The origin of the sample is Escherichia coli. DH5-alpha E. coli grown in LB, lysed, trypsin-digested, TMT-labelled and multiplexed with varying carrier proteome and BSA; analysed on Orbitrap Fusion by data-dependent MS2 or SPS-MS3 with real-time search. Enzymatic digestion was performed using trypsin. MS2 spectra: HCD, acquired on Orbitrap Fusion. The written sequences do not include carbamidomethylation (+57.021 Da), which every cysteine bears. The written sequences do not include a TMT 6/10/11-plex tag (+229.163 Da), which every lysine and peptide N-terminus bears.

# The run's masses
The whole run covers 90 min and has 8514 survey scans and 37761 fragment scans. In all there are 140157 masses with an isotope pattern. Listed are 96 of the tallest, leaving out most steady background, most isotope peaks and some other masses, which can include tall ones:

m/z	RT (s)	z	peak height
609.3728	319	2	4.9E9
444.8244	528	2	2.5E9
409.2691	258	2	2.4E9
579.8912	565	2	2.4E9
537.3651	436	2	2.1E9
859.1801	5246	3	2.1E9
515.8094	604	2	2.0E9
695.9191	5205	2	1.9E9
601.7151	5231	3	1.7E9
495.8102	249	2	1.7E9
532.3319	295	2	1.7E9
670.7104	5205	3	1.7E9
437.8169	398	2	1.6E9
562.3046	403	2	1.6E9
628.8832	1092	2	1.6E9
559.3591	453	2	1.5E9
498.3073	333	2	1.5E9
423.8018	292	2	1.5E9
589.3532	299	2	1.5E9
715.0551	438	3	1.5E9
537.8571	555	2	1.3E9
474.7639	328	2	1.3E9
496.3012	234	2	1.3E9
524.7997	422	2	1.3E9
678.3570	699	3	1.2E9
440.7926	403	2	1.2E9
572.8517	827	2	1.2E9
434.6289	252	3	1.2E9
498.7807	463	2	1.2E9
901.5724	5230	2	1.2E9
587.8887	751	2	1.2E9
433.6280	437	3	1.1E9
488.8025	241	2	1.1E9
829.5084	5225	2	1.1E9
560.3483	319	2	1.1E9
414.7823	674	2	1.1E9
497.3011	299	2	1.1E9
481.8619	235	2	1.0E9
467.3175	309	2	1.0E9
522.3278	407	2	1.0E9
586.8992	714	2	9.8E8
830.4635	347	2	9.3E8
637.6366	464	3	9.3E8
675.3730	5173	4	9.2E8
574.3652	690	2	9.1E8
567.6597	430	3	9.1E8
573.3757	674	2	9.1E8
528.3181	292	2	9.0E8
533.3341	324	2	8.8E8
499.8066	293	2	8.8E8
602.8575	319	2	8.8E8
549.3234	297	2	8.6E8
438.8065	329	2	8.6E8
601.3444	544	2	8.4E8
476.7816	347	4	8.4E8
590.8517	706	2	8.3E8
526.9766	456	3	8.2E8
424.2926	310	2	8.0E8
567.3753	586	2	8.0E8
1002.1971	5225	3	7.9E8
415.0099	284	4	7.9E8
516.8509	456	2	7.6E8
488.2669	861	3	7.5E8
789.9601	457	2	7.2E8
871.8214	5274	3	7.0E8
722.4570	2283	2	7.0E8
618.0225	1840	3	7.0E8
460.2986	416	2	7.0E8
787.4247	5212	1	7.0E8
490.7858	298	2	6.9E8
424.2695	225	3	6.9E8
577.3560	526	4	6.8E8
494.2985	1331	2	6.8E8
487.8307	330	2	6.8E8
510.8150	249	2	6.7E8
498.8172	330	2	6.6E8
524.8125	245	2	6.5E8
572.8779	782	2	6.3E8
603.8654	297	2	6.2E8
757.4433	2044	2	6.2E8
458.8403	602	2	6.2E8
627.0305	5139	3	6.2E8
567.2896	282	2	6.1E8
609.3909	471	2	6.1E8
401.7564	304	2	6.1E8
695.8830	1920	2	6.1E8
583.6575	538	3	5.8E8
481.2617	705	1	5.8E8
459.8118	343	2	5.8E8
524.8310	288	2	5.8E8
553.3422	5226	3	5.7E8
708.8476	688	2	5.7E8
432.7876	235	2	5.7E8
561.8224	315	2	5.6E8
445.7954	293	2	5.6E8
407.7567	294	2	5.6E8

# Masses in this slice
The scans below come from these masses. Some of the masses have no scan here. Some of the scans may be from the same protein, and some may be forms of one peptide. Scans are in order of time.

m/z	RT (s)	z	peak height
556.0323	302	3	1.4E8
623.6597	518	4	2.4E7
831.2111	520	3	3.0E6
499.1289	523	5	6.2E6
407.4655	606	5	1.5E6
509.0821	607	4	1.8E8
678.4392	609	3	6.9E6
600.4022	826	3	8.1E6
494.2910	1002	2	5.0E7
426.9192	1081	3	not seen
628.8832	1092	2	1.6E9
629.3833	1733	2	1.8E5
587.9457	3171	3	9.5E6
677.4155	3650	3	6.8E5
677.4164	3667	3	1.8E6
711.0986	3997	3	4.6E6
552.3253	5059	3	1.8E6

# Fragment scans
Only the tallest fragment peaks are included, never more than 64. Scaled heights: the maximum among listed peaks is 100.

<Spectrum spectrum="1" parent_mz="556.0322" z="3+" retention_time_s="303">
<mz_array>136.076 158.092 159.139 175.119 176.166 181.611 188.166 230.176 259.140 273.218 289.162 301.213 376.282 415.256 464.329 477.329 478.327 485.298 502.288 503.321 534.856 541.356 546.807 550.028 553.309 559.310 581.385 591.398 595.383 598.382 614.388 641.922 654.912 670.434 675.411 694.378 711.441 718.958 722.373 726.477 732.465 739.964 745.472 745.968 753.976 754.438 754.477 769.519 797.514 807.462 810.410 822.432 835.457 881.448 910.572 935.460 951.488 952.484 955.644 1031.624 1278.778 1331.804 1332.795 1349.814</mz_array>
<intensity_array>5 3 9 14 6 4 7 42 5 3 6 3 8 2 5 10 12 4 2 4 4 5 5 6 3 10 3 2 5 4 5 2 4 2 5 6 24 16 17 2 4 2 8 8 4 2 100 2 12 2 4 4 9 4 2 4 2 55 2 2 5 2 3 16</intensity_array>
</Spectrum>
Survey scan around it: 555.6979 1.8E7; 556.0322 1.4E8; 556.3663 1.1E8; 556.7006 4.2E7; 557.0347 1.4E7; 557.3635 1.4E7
Best match: PGTIKPHTK
Posterior probability: 99%
Source protein: Elongation factor Tu (tufA, P0A6N3)
Interpreted peaks: 376.282 = y1, 477.329 = y2, 478.327 = b5++, 485.298 = b3, 534.856 = y5++, 550.028 = prec-H2O+++, 591.398 = y6++, 595.383 = b7++, 598.382 = b4, 614.388 = y3, 641.922 = y7++, 670.434 = y8++, 711.441 = y4, 955.644 = b5

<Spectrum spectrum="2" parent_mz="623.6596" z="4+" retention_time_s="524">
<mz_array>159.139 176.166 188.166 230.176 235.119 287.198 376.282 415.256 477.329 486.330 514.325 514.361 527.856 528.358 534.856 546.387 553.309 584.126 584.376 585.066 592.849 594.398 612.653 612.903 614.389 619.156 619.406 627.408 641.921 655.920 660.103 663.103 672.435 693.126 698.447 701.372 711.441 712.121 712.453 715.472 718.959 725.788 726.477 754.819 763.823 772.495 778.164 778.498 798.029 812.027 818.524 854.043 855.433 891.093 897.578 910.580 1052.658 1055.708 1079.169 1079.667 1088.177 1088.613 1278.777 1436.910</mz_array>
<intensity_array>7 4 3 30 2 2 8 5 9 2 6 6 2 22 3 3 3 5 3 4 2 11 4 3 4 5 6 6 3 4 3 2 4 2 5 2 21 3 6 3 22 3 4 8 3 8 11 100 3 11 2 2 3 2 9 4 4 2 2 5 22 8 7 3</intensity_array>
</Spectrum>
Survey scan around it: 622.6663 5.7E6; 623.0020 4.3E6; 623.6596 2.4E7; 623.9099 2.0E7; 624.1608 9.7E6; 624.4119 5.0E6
Compared with scan 1, this peptide measures about 825.53 Da heavier. Shared peaks include that scan's y1, y2, y3, y4, y5++ and y7++. Moved by the same mass, divided by the ion's charge: that scan's b5++ to 891.093 (b11++ here).
Best match: GQVLAKPGTIKPHTK
Posterior probability: 99%
Source protein: Elongation factor Tu (tufA, P0A6N3)
Interpreted peaks: 287.198 = b1, 376.282 = y1, 415.256 = b2, 477.329 = y2, 486.330 = a3, 514.325 = b3, 528.358 = b6++, 534.856 = y5++, 594.398 = b11+++, 614.389 = y3, 619.156 = prec-H2O++++, 619.406 = prec-NH3++++, 627.408 = b4, 641.921 = y7++, 655.920 = b9++, 660.103 = y12+++, 672.435 = b13+++, 693.126 = y13+++, 698.447 = b5, 711.441 = y4, 718.959 = y9++, 726.477 = internal PGTIK, 891.093 = b11++, 1055.708 = b6, 1436.910 = y9

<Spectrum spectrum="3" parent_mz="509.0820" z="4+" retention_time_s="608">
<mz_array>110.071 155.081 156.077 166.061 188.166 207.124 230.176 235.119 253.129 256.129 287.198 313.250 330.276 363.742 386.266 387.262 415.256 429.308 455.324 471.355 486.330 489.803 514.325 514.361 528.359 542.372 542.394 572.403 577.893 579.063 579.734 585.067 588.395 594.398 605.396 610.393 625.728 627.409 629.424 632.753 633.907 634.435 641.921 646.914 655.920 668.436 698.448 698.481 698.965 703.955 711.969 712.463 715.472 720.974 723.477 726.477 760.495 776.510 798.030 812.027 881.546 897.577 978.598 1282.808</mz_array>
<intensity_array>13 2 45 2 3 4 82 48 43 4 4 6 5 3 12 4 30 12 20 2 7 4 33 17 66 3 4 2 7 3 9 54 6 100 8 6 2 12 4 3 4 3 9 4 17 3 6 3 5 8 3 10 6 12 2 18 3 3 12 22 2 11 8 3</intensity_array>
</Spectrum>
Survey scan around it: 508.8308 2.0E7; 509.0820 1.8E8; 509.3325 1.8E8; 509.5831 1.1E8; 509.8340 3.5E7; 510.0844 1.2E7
Against scan 2, the neutral mass is about 458.31 Da lighter. Recurring here: scan 2's b1, b2, b3, b4, b5, b6++, b9++ and b11+++. Shifted by that mass, divided by the ion's charge: that scan's y3 to 156.077 (y1 here), y4 to 253.129 (y2 here), y9 to 978.598 (y7 here), y9++ to 489.803 (y7++ here).
Best match: GQVLAKPGTIKPH
Posterior probability: 99%
Source protein: Elongation factor Tu (tufA, P0A6N3)
Interpreted peaks: 110.071 = imm(H), 155.081 = internal PG, 156.077 = y1, 253.129 = y2, 287.198 = b1, 387.262 = a2, 415.256 = b2, 429.308 = internal AK, 455.324 = internal KP, 471.355 = internal IK, 486.330 = a3, 489.803 = y7++, 514.325 = b3, 528.359 = b6++, 542.394 = internal LAK, 572.403 = internal TIK, 594.398 = b11+++, 605.396 = b8++, 610.393 = y3, 627.409 = b4, 629.424 = internal GTIK, 646.914 = b9-H2O++, 655.920 = b9++, 668.436 = y8++, 698.448 = b5, 703.955 = y9++, 712.463 = b10++, 723.477 = y4, 726.477 = internal PGTIK, 760.495 = y10++, 881.546 = y6, 978.598 = y7

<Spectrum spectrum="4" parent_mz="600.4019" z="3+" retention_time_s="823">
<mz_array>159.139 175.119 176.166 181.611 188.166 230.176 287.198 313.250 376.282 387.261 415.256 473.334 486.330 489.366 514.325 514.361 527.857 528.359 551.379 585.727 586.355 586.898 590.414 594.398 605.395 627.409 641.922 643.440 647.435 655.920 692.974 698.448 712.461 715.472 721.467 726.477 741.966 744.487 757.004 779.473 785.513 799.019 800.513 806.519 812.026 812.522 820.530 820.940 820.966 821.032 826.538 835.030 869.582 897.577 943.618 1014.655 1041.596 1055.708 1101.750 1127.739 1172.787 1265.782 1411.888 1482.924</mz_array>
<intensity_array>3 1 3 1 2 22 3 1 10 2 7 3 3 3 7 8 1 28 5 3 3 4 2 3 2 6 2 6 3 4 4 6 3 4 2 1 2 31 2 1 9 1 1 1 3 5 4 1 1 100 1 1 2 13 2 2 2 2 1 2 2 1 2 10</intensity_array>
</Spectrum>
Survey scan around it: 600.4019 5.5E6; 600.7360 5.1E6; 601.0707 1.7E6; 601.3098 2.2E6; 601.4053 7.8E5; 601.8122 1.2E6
Against scan 3, the neutral mass is about 234.12 Da lighter. Shared peaks include scan 3's b2, b3, b4, b5, b6++, b8++, b9++ and b10++. Moved by the same mass, divided by the ion's charge: scan 3's y3 to 376.282 (y1 here), y4 to 489.366 (y2 here), y6 to 647.435 (y4 here), y7 to 744.487 (y5 here), y8++ to 551.379 (y6++ here).
Best match: GQVLAKPGTIK
Posterior probability: 99%
Source protein: Elongation factor Tu (tufA, P0A6N3)
Interpreted peaks: 287.198 = y3-NH3++, 376.282 = y1, 387.261 = a2, 415.256 = b2, 486.330 = a3, 489.366 = y2, 514.325 = b3, 528.359 = b6++, 551.379 = y6++, 586.898 = y7++, 590.414 = y3, 594.398 = prec-H2O+++, 605.395 = b8++, 627.409 = b4, 643.440 = y8++, 647.435 = y4, 655.920 = b9++, 692.974 = y9++, 698.448 = b5, 712.461 = b10++, 726.477 = y5-H2O, 744.487 = y5, 757.004 = y10++, 1055.708 = b6, 1101.750 = y6, 1172.787 = y7

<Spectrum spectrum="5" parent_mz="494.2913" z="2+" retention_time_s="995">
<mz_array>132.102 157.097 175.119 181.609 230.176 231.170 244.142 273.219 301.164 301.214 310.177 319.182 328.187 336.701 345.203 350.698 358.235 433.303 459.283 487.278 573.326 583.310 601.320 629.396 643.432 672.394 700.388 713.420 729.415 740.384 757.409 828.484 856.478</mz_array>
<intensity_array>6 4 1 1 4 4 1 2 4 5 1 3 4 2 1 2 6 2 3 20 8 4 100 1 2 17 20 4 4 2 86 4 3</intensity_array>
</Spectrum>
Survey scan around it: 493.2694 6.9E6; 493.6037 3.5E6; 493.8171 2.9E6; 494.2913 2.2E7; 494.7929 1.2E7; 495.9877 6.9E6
Best match: AGENVGVL
Posterior probability: 99%
Source protein: Elongation factor Tu (tufA, P0A6N3)
Interpreted peaks: 132.102 = y1, 157.097 = internal VG, 231.170 = y2, 273.219 = a1, 301.214 = b1, 358.235 = b2, 459.283 = a3, 487.278 = b3, 573.326 = a4, 583.310 = b4-H2O, 601.320 = b4, 672.394 = a5, 700.388 = b5, 729.415 = a6, 740.384 = b6-NH3, 757.409 = b6, 828.484 = a7, 856.478 = b7

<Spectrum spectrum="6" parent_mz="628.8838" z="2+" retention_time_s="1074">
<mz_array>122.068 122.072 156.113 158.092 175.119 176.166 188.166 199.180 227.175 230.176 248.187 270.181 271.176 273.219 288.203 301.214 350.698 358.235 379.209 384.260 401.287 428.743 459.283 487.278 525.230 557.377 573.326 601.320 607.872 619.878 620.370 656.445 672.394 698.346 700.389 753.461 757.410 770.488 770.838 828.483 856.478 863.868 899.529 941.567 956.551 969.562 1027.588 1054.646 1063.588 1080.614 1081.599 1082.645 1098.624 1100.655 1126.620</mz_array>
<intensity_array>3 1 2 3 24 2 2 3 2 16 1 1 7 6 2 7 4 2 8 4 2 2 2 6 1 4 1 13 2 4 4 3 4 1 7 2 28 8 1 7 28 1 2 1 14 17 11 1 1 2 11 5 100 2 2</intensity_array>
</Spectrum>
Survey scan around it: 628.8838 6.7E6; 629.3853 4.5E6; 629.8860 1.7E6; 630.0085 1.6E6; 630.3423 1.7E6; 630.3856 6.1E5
Against scan 5, this peptide measures about 269.18 Da heavier. The peaks in common include scan 5's b2, b3, b4, b5, b6 and b7. Shifted by that mass: that scan's y1 to 401.287 (y3 here).
Best match: AGENVGVLLR
Posterior probability: 99%
Source protein: Elongation factor Tu (tufA, P0A6N3)
Interpreted peaks: 158.092 = y1-NH3, 175.119 = y1, 199.180 = internal LL-CO, 227.175 = internal LL, 270.181 = internal GVL, 271.176 = y2-NH3, 288.203 = y2, 358.235 = b2, 384.260 = y3-NH3, 401.287 = y3, 459.283 = a3, 487.278 = b3, 557.377 = y5, 601.320 = b4, 619.878 = prec-H2O++, 620.370 = prec-NH3++, 656.445 = y6, 672.394 = a5, 700.389 = b5, 753.461 = y7-NH3, 757.410 = b6, 770.488 = y7, 828.483 = a7, 856.478 = b7, 899.529 = y8, 941.567 = a8, 956.551 = y9, 969.562 = b8, 1054.646 = a9, 1082.645 = b9

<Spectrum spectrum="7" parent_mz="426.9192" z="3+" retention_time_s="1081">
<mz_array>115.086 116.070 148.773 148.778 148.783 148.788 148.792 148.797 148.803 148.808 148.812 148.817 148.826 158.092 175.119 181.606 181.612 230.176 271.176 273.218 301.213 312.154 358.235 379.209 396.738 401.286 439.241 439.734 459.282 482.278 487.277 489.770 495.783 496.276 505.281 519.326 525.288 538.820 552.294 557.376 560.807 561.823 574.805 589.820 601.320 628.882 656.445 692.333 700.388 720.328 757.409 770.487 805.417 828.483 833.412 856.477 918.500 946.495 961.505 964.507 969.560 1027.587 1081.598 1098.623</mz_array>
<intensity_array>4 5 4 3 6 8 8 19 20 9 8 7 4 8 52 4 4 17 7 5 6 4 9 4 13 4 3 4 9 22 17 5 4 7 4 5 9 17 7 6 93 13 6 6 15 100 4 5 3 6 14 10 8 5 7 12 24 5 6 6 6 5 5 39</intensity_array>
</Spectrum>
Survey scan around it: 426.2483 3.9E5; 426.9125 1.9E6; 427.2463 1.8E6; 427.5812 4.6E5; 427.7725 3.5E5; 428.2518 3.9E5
Best match: no confident match

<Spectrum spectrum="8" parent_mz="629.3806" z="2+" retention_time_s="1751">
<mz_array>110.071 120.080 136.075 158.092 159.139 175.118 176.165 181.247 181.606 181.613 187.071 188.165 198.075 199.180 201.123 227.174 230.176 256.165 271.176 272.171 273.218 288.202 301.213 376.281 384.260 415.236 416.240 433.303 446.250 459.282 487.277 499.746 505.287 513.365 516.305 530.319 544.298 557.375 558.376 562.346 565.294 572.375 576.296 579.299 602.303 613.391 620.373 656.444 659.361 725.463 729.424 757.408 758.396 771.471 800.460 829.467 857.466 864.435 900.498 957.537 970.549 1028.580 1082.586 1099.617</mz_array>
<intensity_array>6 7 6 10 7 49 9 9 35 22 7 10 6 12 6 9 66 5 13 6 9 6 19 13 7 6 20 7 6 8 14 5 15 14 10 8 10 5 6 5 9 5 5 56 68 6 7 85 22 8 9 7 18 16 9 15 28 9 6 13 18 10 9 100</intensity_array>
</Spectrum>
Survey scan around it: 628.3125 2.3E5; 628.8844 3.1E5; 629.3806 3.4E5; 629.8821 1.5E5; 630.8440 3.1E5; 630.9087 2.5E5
Relative to scan 6, this peptide measures about 0.99 Da heavier. Shared peaks include scan 6's b3, y1, y2, y5 and y6. Shifted by that mass: scan 6's b4 to 602.303, b6 to 758.396, b7 to 857.466, b8 to 970.549, y7 to 771.471.
Best match: AGEN(deam)VGVLLR
Posterior probability: 99%
Source protein: Elongation factor Tu (tufA, P0A6N3)
Interpreted peaks: 158.092 = y1-NH3, 175.118 = y1, 256.165 = internal VGV, 271.176 = y2-NH3, 288.202 = y2, 301.213 = b1, 384.260 = y3-NH3, 459.282 = a3, 487.277 = b3, 557.375 = y5, 602.303 = b4, 620.373 = prec-H2O++, 656.444 = y6, 758.396 = b6, 771.471 = y7, 829.467 = a7, 857.466 = b7, 900.498 = y8, 957.537 = y9, 970.549 = b8

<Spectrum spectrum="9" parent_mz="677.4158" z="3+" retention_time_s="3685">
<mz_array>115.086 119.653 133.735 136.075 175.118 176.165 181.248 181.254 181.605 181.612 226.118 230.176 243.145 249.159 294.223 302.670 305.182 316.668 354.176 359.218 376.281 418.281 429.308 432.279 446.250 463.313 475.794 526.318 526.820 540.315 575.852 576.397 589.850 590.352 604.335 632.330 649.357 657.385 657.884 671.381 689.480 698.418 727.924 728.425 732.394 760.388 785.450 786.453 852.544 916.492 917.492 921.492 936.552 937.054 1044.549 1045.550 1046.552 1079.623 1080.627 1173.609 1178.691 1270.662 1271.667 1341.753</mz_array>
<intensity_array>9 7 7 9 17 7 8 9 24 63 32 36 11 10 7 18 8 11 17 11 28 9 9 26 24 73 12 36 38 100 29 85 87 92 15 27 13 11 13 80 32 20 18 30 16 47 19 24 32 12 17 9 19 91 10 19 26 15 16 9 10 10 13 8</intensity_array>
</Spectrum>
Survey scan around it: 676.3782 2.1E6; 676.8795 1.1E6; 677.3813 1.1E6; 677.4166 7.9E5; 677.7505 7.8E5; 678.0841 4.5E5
Best match: KFESEVYILSK
Posterior probability: 99%
Source protein: Elongation factor Tu (tufA, P0A6N3)
Interpreted peaks: 136.075 = imm(Y), 294.223 = b1++, 376.281 = y1, 432.279 = b3++, 463.313 = y2, 475.794 = b4++, 540.315 = b5++, 576.397 = y3, 589.850 = b6++, 590.352 = b6++ M+1, 671.381 = b7++, 689.480 = y4, 727.924 = b8++, 728.425 = b8++ M+1, 852.544 = y5, 1079.623 = b5, 1080.627 = b5 M+1, 1178.691 = b6, 1341.753 = b7

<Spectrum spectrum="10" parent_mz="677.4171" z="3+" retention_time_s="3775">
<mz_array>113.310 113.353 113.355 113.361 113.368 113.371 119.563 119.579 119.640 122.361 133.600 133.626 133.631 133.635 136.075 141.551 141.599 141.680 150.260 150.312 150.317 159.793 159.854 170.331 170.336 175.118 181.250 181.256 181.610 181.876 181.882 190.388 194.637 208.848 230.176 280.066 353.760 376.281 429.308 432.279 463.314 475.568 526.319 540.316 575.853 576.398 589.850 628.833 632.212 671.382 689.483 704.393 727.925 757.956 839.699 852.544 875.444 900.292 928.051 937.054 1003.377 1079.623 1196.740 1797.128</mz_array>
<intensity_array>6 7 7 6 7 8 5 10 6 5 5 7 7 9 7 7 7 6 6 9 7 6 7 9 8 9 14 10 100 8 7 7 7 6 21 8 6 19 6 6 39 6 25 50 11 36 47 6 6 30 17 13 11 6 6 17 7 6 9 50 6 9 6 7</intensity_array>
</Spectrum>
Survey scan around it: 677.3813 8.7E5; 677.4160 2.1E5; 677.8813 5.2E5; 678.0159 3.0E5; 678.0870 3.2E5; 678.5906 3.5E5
Same precursor as scan 9, but 2 min later. Recurring here: that scan's b6++, b7++, b8++, y1, y2, y3, y4 and y5.
Best match: KFESEVYILSK
Posterior probability: 99%
Source protein: Elongation factor Tu (tufA, P0A6N3)
Interpreted peaks: 136.075 = imm(Y), 376.281 = y1, 432.279 = b3++, 463.314 = y2, 540.316 = b5++, 576.398 = y3, 589.850 = b6++, 671.382 = b7++, 689.483 = y4, 727.925 = b8++, 852.544 = y5, 1079.623 = b5

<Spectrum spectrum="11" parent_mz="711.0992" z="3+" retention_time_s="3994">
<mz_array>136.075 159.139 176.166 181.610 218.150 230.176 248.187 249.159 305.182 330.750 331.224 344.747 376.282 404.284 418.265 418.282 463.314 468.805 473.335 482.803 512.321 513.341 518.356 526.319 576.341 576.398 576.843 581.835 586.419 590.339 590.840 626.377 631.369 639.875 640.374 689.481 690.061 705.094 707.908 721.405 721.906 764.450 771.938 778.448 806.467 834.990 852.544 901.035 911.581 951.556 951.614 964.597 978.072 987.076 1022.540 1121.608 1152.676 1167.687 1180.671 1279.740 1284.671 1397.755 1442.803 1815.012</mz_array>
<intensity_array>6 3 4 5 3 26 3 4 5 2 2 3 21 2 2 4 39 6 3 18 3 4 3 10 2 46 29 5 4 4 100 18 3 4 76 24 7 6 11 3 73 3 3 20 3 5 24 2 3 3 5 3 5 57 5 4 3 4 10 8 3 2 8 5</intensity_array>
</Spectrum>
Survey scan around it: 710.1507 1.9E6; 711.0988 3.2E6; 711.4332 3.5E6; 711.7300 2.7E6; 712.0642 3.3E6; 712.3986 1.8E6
Against scan 10, this peptide measures about 101.05 Da heavier. Recurring here: scan 10's y1, y2, y3, y4 and y5. Shifted by that mass, divided by the ion's charge: that scan's b3++ to 482.803 (b4++ here), b5 to 1180.671 (b6 here), b5++ to 590.840 (b6++ here), b6++ to 640.374 (b7++ here), b7++ to 721.906 (b8++ here).
Best match: TKFESEVYILSK
Posterior probability: 99%
Source protein: Elongation factor Tu (tufA, P0A6N3)
Interpreted peaks: 136.075 = imm(Y), 331.224 = b1, 344.747 = b2++, 376.282 = y1, 418.265 = y5-NH3++, 418.282 = b3++, 463.314 = y2, 482.803 = b4++, 526.319 = b5++, 576.398 = y3, 581.835 = b6-H2O++, 590.840 = b6++, 631.369 = b7-H2O++, 639.875 = y9-H2O++, 640.374 = b7++, 689.481 = y4, 705.094 = prec-H2O+++, 721.906 = b8++, 778.448 = b9++, 834.990 = b10++, 852.544 = y5, 901.035 = y11++, 951.614 = y6, 964.597 = b4, 1152.676 = a6, 1167.687 = y8, 1180.671 = b6, 1279.740 = b7, 1442.803 = b8

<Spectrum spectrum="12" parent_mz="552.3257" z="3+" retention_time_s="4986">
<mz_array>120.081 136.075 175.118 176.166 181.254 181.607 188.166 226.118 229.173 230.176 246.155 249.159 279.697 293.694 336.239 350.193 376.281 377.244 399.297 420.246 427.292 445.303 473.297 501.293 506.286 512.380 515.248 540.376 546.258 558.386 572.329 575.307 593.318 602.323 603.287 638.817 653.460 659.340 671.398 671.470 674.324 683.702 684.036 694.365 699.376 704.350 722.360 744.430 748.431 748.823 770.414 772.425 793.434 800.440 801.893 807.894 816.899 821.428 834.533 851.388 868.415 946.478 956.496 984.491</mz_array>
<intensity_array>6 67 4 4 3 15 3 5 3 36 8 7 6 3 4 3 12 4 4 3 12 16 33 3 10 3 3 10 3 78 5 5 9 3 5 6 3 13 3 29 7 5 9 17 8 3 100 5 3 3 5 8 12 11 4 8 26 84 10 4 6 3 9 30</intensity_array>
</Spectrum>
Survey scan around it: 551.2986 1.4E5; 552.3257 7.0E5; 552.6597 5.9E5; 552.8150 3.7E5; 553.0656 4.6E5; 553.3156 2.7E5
Best match: FESEVYILS(-h2o)K
Posterior probability: 90%
Source protein: Elongation factor Tu (tufA, P0A6N3)
Interpreted peaks: 120.081 = imm(F), 136.075 = imm(Y), 279.697 = y3++, 336.239 = y4++, 376.281 = y1, 377.244 = b1, 427.292 = y2-H2O, 445.303 = y2, 506.286 = b2, 540.376 = y3-H2O, 558.386 = y3, 575.307 = b3-H2O, 593.318 = b3, 653.460 = y4-H2O, 671.470 = y4, 694.365 = a4, 704.350 = b4-H2O, 722.360 = b4, 793.434 = a5, 821.428 = b5, 834.533 = y5, 956.496 = a6, 984.491 = b6

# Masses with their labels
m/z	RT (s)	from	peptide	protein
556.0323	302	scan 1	PGTIKPHTK	tufA
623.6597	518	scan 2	GQVLAKPGTIKPHTK	tufA
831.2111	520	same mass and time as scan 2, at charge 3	GQVLAKPGTIKPHTK	tufA
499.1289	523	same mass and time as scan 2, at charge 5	GQVLAKPGTIKPHTK	tufA
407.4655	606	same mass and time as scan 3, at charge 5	GQVLAKPGTIKPH	tufA
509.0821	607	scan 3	GQVLAKPGTIKPH	tufA
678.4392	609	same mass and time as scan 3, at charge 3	GQVLAKPGTIKPH	tufA
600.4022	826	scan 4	GQVLAKPGTIK	tufA
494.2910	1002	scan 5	AGENVGVL	tufA
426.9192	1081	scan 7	unlabelled	-
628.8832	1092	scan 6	AGENVGVLLR	tufA
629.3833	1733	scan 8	AGEN(deam)VGVLLR	tufA
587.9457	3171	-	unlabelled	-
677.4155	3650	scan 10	KFESEVYILSK	tufA
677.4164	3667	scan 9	KFESEVYILSK	tufA
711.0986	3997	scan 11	TKFESEVYILSK	tufA
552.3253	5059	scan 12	FESEVYILS(-h2o)K	tufA

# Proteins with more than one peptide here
- Scans 1, 2, 3, 4, 5, 6, 8, 9, 10, 11 and 12: 9 peptides of Elongation factor Tu (tufA, P0A6N3). These scans cover residues 271-280 and 290-314 of its 394 residues.